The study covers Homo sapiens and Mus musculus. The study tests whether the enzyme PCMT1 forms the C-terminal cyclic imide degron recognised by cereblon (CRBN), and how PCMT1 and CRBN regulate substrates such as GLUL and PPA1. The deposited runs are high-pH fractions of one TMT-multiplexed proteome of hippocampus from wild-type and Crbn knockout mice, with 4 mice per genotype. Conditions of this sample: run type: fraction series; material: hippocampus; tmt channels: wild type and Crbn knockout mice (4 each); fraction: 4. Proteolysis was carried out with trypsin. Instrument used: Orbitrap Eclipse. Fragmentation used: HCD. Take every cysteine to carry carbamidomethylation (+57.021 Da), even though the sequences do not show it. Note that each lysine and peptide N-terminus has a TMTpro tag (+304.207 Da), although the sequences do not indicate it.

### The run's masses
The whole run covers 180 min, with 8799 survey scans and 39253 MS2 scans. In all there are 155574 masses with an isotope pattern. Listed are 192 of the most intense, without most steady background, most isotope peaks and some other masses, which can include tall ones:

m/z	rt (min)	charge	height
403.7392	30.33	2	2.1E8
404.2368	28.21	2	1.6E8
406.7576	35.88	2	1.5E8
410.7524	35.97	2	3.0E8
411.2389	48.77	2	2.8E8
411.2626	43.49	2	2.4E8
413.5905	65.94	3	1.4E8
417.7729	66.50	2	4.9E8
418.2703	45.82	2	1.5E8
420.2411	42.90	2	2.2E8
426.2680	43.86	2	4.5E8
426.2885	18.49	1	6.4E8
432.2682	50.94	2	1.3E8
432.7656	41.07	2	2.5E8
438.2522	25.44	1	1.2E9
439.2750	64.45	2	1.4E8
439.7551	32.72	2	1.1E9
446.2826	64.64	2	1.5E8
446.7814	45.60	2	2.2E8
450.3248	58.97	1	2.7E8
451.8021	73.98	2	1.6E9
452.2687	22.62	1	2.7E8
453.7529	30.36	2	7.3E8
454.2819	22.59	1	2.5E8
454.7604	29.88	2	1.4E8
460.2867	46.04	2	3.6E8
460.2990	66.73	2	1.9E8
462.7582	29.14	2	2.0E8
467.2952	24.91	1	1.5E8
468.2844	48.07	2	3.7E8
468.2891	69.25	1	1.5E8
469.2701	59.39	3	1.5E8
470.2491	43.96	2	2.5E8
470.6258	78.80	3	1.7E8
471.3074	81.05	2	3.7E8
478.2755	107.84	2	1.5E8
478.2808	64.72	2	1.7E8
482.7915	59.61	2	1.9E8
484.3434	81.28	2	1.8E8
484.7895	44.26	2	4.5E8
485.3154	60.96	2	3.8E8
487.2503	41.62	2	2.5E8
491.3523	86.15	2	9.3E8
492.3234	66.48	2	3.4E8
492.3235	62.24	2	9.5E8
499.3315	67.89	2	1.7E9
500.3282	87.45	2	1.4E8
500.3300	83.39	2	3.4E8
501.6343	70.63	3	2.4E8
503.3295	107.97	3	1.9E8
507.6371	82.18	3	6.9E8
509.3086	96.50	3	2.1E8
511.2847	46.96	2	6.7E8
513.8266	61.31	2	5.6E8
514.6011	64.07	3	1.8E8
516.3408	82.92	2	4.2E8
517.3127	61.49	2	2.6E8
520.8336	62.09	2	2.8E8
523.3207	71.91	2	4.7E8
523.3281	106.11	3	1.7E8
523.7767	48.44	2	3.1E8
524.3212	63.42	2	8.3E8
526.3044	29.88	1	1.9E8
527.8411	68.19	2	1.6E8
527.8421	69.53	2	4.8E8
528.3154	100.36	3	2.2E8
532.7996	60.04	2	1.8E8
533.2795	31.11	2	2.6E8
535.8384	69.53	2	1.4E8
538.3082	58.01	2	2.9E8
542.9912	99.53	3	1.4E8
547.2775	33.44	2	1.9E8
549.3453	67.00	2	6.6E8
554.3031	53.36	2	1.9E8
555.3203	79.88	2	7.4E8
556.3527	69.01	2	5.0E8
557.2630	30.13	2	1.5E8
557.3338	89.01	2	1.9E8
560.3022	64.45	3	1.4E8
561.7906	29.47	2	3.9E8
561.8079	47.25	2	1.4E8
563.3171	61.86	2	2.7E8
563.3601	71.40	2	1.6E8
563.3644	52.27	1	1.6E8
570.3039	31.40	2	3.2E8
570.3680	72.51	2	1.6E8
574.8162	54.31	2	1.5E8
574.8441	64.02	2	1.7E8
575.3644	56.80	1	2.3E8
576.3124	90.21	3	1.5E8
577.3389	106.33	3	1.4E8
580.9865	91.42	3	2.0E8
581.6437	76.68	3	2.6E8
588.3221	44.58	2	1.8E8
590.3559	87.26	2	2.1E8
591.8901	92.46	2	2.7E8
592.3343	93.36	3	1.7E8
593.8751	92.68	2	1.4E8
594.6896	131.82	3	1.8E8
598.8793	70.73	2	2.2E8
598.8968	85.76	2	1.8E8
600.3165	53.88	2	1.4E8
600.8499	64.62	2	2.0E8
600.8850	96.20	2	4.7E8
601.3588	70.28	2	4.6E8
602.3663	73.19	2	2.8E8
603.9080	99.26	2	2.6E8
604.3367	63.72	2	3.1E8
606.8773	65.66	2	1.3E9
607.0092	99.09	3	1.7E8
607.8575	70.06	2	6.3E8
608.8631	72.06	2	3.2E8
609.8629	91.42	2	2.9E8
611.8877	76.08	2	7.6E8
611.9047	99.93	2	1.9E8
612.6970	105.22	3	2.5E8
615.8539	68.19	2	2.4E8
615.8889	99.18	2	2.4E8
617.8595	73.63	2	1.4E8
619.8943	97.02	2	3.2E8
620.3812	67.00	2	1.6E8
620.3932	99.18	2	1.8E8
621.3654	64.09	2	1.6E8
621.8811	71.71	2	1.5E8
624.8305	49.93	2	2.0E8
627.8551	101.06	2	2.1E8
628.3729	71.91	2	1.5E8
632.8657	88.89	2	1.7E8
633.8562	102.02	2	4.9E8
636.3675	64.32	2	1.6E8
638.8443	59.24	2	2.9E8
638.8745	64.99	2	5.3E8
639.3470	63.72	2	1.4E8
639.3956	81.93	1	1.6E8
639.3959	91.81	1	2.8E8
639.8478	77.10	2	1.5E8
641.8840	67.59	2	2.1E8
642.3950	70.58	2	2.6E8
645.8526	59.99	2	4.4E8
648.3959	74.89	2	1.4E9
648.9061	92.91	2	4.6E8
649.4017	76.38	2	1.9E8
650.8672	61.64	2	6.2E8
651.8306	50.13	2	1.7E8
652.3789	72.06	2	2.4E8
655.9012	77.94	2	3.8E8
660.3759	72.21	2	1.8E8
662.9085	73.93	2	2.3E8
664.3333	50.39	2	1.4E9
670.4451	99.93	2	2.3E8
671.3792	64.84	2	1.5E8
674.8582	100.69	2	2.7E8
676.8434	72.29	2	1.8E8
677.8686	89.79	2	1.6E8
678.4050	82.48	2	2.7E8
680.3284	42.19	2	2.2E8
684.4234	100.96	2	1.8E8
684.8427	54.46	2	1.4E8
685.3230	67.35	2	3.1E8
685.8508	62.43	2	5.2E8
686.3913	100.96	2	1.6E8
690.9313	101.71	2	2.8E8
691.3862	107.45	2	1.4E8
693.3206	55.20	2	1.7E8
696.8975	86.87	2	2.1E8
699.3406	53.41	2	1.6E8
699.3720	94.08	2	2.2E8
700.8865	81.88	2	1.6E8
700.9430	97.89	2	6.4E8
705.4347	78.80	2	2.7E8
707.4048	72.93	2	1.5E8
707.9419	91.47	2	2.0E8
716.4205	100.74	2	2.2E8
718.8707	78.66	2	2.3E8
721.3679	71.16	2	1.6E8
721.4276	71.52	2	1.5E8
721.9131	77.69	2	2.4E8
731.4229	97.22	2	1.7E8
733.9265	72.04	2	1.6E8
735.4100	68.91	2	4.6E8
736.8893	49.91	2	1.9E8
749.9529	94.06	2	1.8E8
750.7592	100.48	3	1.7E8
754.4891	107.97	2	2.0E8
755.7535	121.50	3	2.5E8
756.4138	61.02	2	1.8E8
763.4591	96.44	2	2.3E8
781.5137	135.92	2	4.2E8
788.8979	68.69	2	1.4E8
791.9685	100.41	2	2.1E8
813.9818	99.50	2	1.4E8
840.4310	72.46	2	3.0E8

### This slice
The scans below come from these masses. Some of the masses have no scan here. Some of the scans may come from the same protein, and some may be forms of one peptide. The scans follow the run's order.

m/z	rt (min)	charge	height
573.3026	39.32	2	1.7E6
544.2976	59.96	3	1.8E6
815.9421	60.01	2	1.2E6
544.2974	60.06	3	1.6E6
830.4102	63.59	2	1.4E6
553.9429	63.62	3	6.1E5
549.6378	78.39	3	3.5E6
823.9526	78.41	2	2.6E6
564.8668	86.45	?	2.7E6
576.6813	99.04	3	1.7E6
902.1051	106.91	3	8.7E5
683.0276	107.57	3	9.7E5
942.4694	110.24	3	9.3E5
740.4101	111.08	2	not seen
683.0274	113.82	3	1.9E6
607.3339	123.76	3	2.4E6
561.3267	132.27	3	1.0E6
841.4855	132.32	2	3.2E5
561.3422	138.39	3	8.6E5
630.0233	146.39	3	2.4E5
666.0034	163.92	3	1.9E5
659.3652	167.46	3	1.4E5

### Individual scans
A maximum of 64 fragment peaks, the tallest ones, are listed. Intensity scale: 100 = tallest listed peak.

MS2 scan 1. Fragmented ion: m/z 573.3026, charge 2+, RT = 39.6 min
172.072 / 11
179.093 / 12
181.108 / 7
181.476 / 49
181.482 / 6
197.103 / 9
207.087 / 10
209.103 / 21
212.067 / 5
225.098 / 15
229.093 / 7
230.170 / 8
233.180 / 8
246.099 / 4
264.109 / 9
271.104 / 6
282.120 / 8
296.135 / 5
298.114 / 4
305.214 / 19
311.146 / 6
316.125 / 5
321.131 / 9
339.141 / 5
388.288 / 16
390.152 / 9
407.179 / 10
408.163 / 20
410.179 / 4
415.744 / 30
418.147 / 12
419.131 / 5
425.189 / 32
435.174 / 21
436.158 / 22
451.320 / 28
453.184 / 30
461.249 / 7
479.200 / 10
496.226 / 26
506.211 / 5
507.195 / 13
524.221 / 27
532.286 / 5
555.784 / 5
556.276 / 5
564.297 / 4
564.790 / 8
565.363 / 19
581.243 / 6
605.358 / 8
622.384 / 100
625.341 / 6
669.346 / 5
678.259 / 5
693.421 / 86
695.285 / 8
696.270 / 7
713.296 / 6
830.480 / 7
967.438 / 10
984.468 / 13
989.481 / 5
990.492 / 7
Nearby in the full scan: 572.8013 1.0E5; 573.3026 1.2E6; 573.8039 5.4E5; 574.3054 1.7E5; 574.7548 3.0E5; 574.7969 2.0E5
Annotation: none made
Peptide matches: no reliable match

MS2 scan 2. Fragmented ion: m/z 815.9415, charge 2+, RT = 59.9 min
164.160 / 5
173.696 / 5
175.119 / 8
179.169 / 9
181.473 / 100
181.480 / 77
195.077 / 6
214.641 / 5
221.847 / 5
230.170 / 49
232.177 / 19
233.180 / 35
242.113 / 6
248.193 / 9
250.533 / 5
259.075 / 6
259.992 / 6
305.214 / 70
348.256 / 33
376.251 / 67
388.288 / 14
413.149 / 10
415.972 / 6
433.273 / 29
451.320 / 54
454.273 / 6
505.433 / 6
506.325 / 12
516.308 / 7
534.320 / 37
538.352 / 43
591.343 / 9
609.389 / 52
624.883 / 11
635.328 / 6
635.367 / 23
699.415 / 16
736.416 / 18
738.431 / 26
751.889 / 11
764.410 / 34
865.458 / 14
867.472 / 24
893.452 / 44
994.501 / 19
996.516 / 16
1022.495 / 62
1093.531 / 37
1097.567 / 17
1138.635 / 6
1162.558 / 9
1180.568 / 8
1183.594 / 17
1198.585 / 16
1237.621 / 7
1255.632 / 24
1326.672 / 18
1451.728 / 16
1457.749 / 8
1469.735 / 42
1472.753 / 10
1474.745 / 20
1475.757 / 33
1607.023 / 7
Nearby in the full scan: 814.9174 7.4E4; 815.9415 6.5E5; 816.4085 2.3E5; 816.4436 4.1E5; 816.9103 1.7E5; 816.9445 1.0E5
Annotation: 305.214 tag ion | 348.256 a1 | 376.251 b1 | 433.273 b2 | 451.320 y1 | 506.325 a3 | 516.308 b3-H2O | 534.320 b3 | 538.352 y2 | 609.389 y3 | 635.367 b4 | 736.416 a5 | 738.431 y4 | 764.410 b5 | 865.458 a6 | 867.472 y5 | 893.452 b6 | 994.501 a7 | 996.516 y6 | 1022.495 b7 | 1093.531 b8 | 1097.567 y7 | 1162.558 b9-H2O | 1180.568 b9 | 1237.621 y9-H2O | 1255.632 y9
Peptide matches:
1. AGTTEEEASK [firm, 99%]
Source protein: Diacylglycerol kinase theta (Dgkq, Q6P5E8)

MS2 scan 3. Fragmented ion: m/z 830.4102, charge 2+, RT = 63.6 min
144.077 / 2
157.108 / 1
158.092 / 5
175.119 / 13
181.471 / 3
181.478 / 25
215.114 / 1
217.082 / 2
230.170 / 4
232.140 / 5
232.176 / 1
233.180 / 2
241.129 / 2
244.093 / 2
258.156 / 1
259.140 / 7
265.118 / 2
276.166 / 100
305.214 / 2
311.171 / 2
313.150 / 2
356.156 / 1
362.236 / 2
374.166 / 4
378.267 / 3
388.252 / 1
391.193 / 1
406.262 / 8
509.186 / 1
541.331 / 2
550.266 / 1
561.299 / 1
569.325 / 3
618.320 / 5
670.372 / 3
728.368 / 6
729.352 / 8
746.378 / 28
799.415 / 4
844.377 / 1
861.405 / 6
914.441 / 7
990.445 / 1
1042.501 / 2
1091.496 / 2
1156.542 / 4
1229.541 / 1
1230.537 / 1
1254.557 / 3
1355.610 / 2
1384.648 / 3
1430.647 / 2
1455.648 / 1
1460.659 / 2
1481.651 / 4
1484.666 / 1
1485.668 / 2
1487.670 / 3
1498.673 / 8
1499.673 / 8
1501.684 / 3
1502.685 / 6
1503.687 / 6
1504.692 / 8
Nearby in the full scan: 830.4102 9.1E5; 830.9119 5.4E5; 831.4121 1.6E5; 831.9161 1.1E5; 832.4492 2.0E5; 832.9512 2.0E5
Annotation: 157.108 y1-H2O | 158.092 y1-NH3 | 175.119 y1 | 217.082 int(DT) | 244.093 int(DQ) | 258.156 y2-H2O | 259.140 y2-NH3 | 265.118 int(YT) | 276.166 y2 | 305.214 tag ion | 374.166 y3-NH3 | 378.267 a1 | 391.193 y3 | 406.262 b1 | 509.186 int(YTED) | 541.331 a2 | 561.299 y5 | 569.325 b2 | 618.320 y6 | 670.372 b3 | 728.368 y7-H2O | 729.352 y7-NH3 | 746.378 y7 | 799.415 b4 | 844.377 y8-NH3 | 861.405 y8 | 914.441 b5 | 990.445 y9 | 1042.501 b6 | 1091.496 y10 | 1156.542 b8 | 1254.557 y11 | 1384.648 b10
Peptide matches:
1. TYTEDQGGIDTR [firm, 99%]
Source protein: Proline-rich coiled-coil 2B (Prrc2b, F8WHT3)

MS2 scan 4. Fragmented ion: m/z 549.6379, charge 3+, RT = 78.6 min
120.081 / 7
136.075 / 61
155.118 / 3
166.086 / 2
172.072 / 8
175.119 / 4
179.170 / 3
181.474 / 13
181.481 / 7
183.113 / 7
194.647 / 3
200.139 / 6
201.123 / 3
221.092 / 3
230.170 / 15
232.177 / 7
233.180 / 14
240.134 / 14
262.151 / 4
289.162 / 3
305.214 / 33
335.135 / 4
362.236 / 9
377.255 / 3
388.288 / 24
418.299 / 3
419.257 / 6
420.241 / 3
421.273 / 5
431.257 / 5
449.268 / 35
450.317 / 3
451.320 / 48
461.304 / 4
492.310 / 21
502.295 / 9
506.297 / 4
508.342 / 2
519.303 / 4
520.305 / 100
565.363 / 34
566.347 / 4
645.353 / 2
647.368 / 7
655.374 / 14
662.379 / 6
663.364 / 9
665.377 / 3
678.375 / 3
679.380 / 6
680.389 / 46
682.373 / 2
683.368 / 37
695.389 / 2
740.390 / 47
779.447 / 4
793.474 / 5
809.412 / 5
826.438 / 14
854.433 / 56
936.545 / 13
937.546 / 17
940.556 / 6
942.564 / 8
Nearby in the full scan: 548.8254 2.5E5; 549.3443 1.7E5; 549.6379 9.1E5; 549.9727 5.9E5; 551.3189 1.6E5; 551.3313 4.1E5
Annotation: 136.075 Y immonium | 172.072 int(GN) | 221.092 int(YG) | 305.214 tag ion | 335.135 int(YGN) | 362.236 b1 | 421.273 a2 | 431.257 b2-H2O | 449.268 b2 | 451.320 y1 | 492.310 a3 | 502.295 b3-H2O | 520.305 b3 | 565.363 y2 | 655.374 a4 | 662.379 y3-H2O | 663.364 y3-NH3 | 680.389 y3 | 683.368 b4 | 740.390 b5 | 793.474 y4 | 826.438 a6 | 854.433 b6
Peptide matches:
1. GSAYGNIDNK [firm, 99%]
Source protein: 1-acyl-sn-glycerol-3-phosphate acyltransferase delta (Agpat4, Q8K4X7)

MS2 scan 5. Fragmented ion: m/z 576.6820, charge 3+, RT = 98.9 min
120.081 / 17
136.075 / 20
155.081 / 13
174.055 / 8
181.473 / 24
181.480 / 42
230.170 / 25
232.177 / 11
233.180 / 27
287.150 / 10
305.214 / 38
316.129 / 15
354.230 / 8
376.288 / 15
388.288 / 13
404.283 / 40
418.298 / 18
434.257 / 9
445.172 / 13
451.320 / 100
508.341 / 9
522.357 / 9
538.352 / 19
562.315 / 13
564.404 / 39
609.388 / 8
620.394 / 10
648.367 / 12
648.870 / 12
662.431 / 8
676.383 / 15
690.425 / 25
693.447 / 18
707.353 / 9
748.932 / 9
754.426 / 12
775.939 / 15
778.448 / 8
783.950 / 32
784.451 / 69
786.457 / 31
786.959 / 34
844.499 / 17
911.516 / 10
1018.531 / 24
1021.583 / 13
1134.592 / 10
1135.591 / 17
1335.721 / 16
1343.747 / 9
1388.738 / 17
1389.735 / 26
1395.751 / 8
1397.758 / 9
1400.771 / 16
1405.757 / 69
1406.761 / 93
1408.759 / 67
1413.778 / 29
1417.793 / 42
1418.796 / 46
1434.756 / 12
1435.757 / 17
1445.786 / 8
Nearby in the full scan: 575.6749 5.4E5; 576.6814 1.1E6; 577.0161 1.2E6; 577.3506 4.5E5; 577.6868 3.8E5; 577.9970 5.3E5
Annotation: 120.081 F immonium | 305.214 tag ion | 354.230 b3²⁺ | 376.288 a1 | 404.283 b1 | 434.257 y5²⁺ | 451.320 y1 | 538.352 y2 | 690.425 b3-NH3 | 754.426 y4 | 844.499 b5-NH3 | 1021.583 y7
Peptide matches:
1. VFRPGLSESK [firm, 99%]
Source protein: Heat shock 70 kDa protein 13 (Hspa13, Q8BM72)

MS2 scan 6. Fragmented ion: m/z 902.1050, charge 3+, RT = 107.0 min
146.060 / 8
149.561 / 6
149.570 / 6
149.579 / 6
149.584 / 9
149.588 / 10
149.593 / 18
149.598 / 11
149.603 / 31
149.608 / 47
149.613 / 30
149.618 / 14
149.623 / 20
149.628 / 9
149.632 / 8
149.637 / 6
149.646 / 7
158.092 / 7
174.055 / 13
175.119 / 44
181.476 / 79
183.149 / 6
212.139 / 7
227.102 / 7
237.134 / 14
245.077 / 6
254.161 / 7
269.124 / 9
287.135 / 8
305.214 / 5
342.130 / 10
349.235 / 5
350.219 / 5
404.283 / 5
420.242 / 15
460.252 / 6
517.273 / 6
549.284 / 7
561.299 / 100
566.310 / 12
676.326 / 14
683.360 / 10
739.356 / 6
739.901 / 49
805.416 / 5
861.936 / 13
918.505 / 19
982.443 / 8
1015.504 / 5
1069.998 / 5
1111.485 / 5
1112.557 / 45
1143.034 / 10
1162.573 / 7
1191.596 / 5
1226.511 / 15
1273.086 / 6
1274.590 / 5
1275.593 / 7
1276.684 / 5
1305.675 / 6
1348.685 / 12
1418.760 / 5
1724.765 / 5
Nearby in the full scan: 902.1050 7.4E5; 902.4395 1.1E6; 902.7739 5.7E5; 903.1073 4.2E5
Annotation: 158.092 y1-NH3 | 175.119 y1 | 227.102 int(PE) | 245.077 int(DE) | 254.161 int(PR) | 287.135 y2-NH3 | 305.214 tag ion | 342.130 int(PED) | 420.242 b1 | 460.252 y4 | 549.284 b2 | 561.299 y5 | 676.326 y6 | 683.360 y12²⁺ | 739.356 b3 | 739.901 y13²⁺ | 861.936 y15²⁺ | 982.443 b5 | 1015.504 y9 | 1069.998 y18-NH3²⁺ | 1111.485 b6 | 1112.557 y10 | 1143.034 y19²⁺ | 1226.511 b7 | 1348.685 y12-NH3
Peptide matches:
1. DEW[+3.9949]QDEDLPRPLPEDTGVER [good, 90%]
Source protein: Caytaxin (Atcay, Q8BHE3)

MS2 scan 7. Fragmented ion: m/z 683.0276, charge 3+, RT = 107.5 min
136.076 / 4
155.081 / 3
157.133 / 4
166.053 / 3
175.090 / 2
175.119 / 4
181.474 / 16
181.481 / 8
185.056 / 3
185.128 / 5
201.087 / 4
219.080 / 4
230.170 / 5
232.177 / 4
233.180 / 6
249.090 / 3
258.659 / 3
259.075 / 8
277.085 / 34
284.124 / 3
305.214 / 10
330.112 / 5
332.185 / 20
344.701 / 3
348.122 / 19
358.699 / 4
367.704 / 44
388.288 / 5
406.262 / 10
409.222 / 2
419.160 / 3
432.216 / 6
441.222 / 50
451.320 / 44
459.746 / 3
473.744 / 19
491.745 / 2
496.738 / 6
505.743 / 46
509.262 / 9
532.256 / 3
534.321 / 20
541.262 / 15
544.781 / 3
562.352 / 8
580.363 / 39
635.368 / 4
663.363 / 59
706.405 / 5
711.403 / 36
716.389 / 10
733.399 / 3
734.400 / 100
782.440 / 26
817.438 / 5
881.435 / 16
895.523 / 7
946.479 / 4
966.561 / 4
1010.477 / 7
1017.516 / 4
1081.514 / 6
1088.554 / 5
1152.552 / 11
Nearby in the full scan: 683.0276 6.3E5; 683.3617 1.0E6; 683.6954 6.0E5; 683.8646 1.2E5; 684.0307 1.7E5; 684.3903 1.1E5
Annotation: 157.133 int(AL-CO) | 185.128 int(AL) | 201.087 int(EA) | 219.080 int(AM[+15.9949]) | 249.090 int(M[+15.9949]E-CO) | 259.075 int(M[+15.9949]E-H2O) | 277.085 int(M[+15.9949]E) | 305.214 tag ion | 330.112 int(EAM[+15.9949]-H2O) | 348.122 int(EAM[+15.9949]) | 406.262 b1 | 419.160 int(AM[+15.9949]EA) | 451.320 y1 | 534.321 b2 | 562.352 y2-H2O | 580.363 y2 | 635.368 a3 | 663.363 b3 | 706.405 a4 | 711.403 y3 | 716.389 b4-H2O | 734.400 b4 | 782.440 y4 | 817.438 b5-CH4SO | 881.435 b5 | 895.523 y5 | 946.479 b6-CH4SO | 966.561 y6 | 1010.477 b6 | 1017.516 b7-CH4SO | 1081.514 b7 | 1088.554 b8-CH4SO | 1152.552 b8
Peptide matches:
1. TQEAM[+15.9949]EAALAMEK [firm, 99%]
Source protein: Ferritin light chain 1 (Ftl1, P29391)

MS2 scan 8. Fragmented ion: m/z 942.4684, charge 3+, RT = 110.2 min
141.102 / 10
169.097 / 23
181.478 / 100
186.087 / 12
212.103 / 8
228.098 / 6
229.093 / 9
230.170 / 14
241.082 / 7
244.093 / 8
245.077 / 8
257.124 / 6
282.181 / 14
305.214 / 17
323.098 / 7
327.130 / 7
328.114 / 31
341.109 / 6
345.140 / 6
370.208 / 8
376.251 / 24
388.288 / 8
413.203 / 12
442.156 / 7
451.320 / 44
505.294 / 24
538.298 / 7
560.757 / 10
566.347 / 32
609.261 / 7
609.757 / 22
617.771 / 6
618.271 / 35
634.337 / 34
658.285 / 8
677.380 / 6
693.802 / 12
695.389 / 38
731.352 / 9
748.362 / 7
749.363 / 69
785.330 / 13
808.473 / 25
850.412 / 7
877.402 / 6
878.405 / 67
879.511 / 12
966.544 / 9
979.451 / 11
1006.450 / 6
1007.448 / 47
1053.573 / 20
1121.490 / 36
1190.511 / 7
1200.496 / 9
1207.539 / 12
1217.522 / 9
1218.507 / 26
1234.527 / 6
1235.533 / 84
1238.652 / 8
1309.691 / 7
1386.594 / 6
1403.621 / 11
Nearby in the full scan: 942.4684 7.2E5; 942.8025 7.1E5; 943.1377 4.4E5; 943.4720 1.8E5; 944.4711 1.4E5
Annotation: 141.102 int(PA-CO) | 169.097 int(PA) | 186.087 int(AN) | 212.103 int(NP) | 229.093 int(NN) | 244.093 int(EN) | 245.077 int(ED) | 257.124 int(ANA) | 282.181 int(PAL) | 305.214 tag ion | 370.208 int(ALAN) | 376.251 b1 | 451.320 y1 | 505.294 b2 | 538.298 int(PALANA) | 566.347 y2 | 634.337 b3 | 677.380 y3-H2O | 695.389 y3 | 731.352 b4-H2O | 749.363 b4 | 808.473 y4 | 850.412 a5 | 878.405 b5 | 879.511 y5 | 966.544 y6 | 979.451 a6 | 1007.448 b6 | 1053.573 y7 | 1121.490 b7 | 1207.539 a8 | 1217.522 b8-H2O | 1218.507 b8-NH3 | 1235.533 b8 | 1238.652 y9 | 1309.691 y10 | 1386.594 b10-NH3 | 1403.621 b10
Peptide matches:
1. AEEDEENNPALANASSALEDK [firm, 99%]
Source protein: Proline-rich coiled-coil 2B (Prrc2b, F8WHT3)

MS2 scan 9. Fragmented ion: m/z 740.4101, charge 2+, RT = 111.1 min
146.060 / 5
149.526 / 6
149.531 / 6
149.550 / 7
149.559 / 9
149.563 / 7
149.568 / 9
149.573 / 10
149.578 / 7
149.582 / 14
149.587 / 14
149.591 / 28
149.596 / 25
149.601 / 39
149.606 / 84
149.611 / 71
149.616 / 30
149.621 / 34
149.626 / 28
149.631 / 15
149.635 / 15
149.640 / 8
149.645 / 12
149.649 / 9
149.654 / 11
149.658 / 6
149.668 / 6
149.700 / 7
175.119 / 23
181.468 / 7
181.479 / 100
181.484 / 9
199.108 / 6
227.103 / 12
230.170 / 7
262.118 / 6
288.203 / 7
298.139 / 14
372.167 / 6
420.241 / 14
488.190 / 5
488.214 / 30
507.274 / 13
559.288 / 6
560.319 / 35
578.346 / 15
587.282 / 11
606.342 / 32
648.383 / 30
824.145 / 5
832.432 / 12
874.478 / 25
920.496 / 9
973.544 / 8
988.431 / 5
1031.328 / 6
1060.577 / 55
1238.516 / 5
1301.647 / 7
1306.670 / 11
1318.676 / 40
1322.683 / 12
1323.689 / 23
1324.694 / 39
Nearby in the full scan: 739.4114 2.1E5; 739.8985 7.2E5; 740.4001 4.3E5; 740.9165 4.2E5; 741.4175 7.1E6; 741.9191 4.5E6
Annotation: 175.119 y1 | 288.203 y2 | 298.139 int(PEA) | 420.241 b1 | 488.214 int(PEAW[+3.9949]) | 507.274 b2 | 560.319 y4-NH3 | 578.346 a3 | 587.282 int(PEAW[+3.9949]V) | 606.342 b3 | 648.383 y5 | 832.432 b5 | 874.478 y7 | 973.544 y8 | 1060.577 y9
Peptide matches:
1. DSVPEAW[+3.9949]VIR [good, 85%]
Source protein: Diacylglycerol kinase theta (Dgkq, Q6P5E8)

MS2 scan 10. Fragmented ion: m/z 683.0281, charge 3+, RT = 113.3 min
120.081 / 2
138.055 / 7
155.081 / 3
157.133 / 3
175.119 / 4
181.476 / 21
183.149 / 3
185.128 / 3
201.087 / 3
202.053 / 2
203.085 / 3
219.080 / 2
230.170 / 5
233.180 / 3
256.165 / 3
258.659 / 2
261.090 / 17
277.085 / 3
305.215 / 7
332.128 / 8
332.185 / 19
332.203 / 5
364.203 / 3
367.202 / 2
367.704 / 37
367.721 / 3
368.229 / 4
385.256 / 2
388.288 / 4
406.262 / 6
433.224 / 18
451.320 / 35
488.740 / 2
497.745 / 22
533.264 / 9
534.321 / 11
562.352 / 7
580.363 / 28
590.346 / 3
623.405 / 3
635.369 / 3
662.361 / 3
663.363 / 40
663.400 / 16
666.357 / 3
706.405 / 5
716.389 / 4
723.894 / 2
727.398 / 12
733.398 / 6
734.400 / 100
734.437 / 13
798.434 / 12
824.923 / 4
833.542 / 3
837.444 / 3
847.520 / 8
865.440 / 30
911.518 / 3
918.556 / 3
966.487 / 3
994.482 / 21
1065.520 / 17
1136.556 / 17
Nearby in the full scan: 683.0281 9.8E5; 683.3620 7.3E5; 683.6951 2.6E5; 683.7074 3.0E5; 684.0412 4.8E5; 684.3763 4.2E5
Same precursor as scan 7, but 6 min later. A modification may sit on another residue here, which would move the fragments between the two sites. Recurring here: scan 7's b1, b2, b3, b4, y1 and y2.
Annotation: 157.133 int(AL-CO) | 185.128 int(AL) | 201.087 int(EA) | 203.085 int(AM) | 219.080 int(AM[+15.9949]) | 256.165 int(AAL) | 261.090 int(ME) | 277.085 int(M[+15.9949]E) | 305.215 tag ion | 332.128 int(EAM) | 332.203 y3-CH4SO²⁺ | 364.203 y3²⁺ | 406.262 b1 | 451.320 y1 | 534.321 b2 | 562.352 y2-H2O | 580.363 y2 | 635.369 a3 | 663.363 b3 | 663.400 y3-CH4SO | 706.405 a4 | 716.389 b4-H2O | 727.398 y3 | 734.400 b4 | 734.437 y4-CH4SO | 798.434 y4 | 837.444 a5 | 847.520 y5-CH4SO | 865.440 b5 | 911.518 y5 | 918.556 y6-CH4SO | 966.487 a6 | 994.482 b6 | 1065.520 b7 | 1136.556 b8
Peptide matches:
1. TQEAMEAALAM[+15.9949]EK [firm, 99%]
Source protein: Ferritin light chain 1 (Ftl1, P29391)

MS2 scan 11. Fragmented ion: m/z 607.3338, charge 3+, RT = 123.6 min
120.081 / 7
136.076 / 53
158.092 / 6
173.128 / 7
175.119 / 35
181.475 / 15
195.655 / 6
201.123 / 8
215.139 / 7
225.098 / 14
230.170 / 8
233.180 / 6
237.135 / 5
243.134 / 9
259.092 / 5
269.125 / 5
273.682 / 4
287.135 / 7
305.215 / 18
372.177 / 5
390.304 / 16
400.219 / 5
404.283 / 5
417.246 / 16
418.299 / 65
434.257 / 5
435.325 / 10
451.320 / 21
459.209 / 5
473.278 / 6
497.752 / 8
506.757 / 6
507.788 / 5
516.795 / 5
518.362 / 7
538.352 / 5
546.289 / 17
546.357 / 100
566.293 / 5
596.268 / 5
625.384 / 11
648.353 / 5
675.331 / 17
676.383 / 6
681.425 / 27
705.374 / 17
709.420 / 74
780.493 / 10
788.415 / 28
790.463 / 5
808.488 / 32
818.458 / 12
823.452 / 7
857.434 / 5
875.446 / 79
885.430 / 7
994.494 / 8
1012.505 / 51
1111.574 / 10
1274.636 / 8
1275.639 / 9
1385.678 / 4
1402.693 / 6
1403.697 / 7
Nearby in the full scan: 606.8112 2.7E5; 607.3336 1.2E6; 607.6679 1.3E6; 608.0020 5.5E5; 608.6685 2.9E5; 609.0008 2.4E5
Annotation: 136.076 Y immonium | 158.092 y1-NH3 | 173.128 int(SL-CO) | 175.119 y1 | 201.123 int(SL) | 215.139 int(LE-CO) | 225.098 int(HS) | 237.135 int(VH) | 243.134 int(LE) | 259.092 int(EE) | 287.135 y2-NH3 | 305.215 tag ion | 372.177 int(LEE) | 390.304 a1 | 400.219 y3-NH3 | 417.246 y3 | 418.299 b1 | 459.209 int(SLEE) | 473.278 b5²⁺ | 497.752 y8-H2O²⁺ | 506.757 y8²⁺ | 507.788 b6-H2O²⁺ | 516.795 b6²⁺ | 518.362 a2 | 546.289 y4 | 546.357 b2 | 675.331 y5 | 681.425 a3 | 709.420 b3 | 780.493 a4 | 788.415 y6 | 808.488 b4 | 857.434 y7-H2O | 875.446 y7 | 994.494 y8-H2O | 1012.505 y8 | 1111.574 y9 | 1274.636 y10 | 1275.639 y10+i | 1385.678 y11-NH3 | 1402.693 y11 | 1403.697 y11+i
Peptide matches:
1. IQYVHSLEELER [firm, 99%]
Source protein: Caytaxin (Atcay, Q8BHE3)

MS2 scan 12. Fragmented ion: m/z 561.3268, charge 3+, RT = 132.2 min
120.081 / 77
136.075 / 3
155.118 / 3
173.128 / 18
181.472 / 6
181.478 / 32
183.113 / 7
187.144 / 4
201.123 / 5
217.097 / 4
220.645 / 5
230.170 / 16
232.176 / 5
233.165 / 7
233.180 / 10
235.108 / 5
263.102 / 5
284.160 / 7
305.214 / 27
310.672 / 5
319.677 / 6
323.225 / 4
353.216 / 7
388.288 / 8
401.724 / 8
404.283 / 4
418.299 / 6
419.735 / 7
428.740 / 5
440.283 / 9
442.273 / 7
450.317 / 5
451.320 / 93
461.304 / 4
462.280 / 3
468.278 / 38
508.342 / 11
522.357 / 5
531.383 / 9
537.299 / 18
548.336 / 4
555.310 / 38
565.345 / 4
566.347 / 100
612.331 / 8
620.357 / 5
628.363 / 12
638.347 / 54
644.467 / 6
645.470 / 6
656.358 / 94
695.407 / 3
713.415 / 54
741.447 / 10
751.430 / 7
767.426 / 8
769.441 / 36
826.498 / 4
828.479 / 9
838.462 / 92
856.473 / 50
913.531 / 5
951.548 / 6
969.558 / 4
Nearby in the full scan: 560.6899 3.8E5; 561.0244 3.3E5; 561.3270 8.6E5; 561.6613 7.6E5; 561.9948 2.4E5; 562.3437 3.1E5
Annotation: 120.081 F immonium | 136.075 Y immonium | 173.128 int(LS-CO) | 183.113 int(LS-H2O) | 201.123 int(LS) | 235.108 int(FD-CO) | 263.102 int(FD) | 305.214 tag ion | 440.283 a1 | 451.320 y1 | 468.278 b1 | 537.299 b2-H2O | 548.336 y2-H2O | 555.310 b2 | 566.347 y2 | 628.363 a3 | 638.347 b3-H2O | 656.358 b3 | 695.407 y3-H2O | 713.415 y3 | 741.447 a4 | 751.430 b4-H2O | 769.441 b4 | 826.498 y4 | 828.479 a5 | 838.462 b5-H2O | 856.473 b5 | 913.531 y5 | 951.548 b6-H2O | 969.558 b6
Peptide matches:
1. YSTLSLFDK [firm, 99%]
Source protein: Proline-rich coiled-coil 2B (Prrc2b, F8WHT3)

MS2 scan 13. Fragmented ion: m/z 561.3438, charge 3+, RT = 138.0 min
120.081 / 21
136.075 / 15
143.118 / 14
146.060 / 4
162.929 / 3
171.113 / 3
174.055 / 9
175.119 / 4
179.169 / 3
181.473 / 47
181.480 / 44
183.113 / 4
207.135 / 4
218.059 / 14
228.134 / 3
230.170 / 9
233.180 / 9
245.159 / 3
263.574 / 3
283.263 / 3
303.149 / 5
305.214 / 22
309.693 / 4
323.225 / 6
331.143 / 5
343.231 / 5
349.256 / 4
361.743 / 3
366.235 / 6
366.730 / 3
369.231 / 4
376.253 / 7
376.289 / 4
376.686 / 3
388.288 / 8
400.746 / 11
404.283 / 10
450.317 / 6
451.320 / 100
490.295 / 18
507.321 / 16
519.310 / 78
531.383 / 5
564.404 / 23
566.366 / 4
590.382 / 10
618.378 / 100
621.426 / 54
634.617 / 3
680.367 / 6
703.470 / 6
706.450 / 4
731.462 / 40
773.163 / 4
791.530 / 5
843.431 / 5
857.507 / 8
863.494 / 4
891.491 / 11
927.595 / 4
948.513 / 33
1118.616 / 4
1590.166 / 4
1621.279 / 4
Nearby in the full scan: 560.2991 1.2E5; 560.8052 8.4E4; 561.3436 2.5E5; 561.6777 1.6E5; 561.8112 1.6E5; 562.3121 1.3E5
Annotation: 143.118 int(GI-CO) | 171.113 int(GI) | 218.059 int(CG) | 228.134 int(GIG) | 305.214 tag ion | 331.143 int(LCG) | 376.289 a1 | 404.283 b1 | 451.320 y1 | 519.310 b2 | 564.404 y2 | 590.382 a3 | 618.378 b3 | 621.426 y3 | 703.470 a4 | 731.462 b4 | 791.530 y5 | 863.494 a5 | 891.491 b5 | 948.513 b6 | 1118.616 b8
Peptide matches:
1. VDVLCGIGIK [firm, 99%]
Source protein: HECT-type E3 ubiquitin transferase (Herc1, E9PZP8)

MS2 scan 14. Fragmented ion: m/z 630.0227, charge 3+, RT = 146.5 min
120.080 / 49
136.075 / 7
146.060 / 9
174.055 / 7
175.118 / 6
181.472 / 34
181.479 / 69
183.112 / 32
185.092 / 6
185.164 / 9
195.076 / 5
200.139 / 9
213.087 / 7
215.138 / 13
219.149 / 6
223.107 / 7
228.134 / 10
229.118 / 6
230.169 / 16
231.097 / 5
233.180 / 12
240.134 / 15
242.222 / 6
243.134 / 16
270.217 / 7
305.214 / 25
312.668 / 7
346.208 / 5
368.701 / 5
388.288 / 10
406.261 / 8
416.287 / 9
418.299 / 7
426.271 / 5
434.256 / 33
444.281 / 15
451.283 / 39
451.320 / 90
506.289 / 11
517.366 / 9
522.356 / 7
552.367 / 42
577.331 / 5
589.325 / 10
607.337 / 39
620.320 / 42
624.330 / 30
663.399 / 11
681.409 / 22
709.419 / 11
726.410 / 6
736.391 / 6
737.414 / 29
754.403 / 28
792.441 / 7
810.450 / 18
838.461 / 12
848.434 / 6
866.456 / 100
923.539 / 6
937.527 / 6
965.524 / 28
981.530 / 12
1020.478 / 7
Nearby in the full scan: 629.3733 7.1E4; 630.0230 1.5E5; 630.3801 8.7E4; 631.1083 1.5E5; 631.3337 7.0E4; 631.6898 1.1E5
Annotation: 305.214 tag ion | 406.261 a1 | 434.256 b1 | 451.320 y1 | 552.367 y2 | 624.330 b2 | 663.399 y3-H2O | 681.409 y3 | 709.419 a3 | 737.414 b3 | 792.441 y4-H2O | 810.450 y4 | 838.461 a4 | 866.456 b4 | 923.539 y5 | 937.527 a5 | 965.524 b5
Peptide matches:
1. EW[+3.9949]LEVLEETK [good, 90%]
Source protein: Exocyst complex component 8 (Exoc8, Q6PGF7)

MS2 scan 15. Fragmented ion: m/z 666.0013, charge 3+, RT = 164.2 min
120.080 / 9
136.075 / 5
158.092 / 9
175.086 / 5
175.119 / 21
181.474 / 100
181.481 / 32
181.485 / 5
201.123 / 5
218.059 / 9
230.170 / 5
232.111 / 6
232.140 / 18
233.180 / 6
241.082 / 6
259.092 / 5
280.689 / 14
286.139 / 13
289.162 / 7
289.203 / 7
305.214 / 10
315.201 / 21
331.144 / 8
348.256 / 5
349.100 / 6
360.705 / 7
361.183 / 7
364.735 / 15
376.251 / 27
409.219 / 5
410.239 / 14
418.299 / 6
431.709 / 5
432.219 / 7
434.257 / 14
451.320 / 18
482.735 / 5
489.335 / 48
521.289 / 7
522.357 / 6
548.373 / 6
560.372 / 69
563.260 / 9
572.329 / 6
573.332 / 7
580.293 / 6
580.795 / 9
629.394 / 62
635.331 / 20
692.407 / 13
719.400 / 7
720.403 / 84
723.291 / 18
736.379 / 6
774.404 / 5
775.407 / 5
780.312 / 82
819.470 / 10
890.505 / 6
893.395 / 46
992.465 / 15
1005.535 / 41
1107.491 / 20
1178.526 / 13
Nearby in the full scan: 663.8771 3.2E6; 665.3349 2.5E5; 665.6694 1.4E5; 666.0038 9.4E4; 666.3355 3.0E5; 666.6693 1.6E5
Annotation: none made
Peptide matches: no peptide assigned

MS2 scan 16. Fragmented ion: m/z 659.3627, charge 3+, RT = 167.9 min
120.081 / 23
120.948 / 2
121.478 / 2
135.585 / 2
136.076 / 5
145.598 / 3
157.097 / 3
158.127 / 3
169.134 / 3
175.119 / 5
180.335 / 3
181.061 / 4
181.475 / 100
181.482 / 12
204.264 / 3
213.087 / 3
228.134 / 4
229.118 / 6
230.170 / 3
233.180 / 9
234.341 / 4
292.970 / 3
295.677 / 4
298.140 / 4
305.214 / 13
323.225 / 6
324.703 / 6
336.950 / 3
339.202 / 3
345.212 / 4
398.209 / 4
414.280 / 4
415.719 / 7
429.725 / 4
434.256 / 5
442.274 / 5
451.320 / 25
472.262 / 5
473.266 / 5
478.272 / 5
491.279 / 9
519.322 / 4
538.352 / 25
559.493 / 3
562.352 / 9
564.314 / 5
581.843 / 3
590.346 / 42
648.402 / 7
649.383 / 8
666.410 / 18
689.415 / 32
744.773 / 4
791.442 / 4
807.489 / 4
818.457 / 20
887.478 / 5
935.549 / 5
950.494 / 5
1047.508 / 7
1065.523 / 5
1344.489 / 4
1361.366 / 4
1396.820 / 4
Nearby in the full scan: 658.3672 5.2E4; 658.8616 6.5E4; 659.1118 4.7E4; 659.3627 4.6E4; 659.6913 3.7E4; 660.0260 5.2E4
Annotation: none made
Peptide matches: not identified

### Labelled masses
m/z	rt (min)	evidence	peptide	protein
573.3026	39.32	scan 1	unlabelled	-
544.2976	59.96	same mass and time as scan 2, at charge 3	AGTTEEEASK	Dgkq
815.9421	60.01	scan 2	AGTTEEEASK	Dgkq
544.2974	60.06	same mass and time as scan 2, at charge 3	AGTTEEEASK	Dgkq
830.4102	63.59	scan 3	TYTEDQGGIDTR	Prrc2b
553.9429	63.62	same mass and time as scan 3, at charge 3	TYTEDQGGIDTR	Prrc2b
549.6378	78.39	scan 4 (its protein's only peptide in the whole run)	GSAYGNIDNK	Agpat4 (rests on one peptide)
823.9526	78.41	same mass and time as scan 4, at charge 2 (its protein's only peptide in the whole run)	GSAYGNIDNK	Agpat4 (rests on one peptide)
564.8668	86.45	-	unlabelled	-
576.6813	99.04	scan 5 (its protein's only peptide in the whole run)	VFRPGLSESK	Hspa13 (rests on one peptide)
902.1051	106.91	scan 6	DEW[+3.9949]QDEDLPRPLPEDTGVER	Atcay
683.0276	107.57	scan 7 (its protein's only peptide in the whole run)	TQEAM[+15.9949]EAALAMEK	Ftl1 (rests on one peptide)
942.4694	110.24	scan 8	AEEDEENNPALANASSALEDK	Prrc2b
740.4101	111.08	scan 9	DSVPEAW[+3.9949]VIR	Dgkq
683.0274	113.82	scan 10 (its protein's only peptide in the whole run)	TQEAMEAALAM[+15.9949]EK	Ftl1 (rests on one peptide)
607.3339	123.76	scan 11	IQYVHSLEELER	Atcay
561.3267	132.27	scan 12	YSTLSLFDK	Prrc2b
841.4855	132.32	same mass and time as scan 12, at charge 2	YSTLSLFDK	Prrc2b
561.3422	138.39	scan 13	VDVLCGIGIK	Herc1
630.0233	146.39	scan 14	EW[+3.9949]LEVLEETK	Exoc8
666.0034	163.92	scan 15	unlabelled	-
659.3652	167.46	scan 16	unlabelled	-

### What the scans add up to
- Scans 2 and 9: 2 peptides of Diacylglycerol kinase theta (Dgkq, Q6P5E8). These scans cover residues 358-367 and 373-382 of its 934 residues.
- Scans 3, 8 and 12: 3 peptides of Proline-rich coiled-coil 2B (Prrc2b, F8WHT3). These scans cover residues 18-26, 1000-1020 and 1193-1204 of its 2230 residues.
- Scans 6 and 11: 2 peptides of Caytaxin (Atcay, Q8BHE3). These scans cover residues 17-36 and 296-307 of its 372 residues.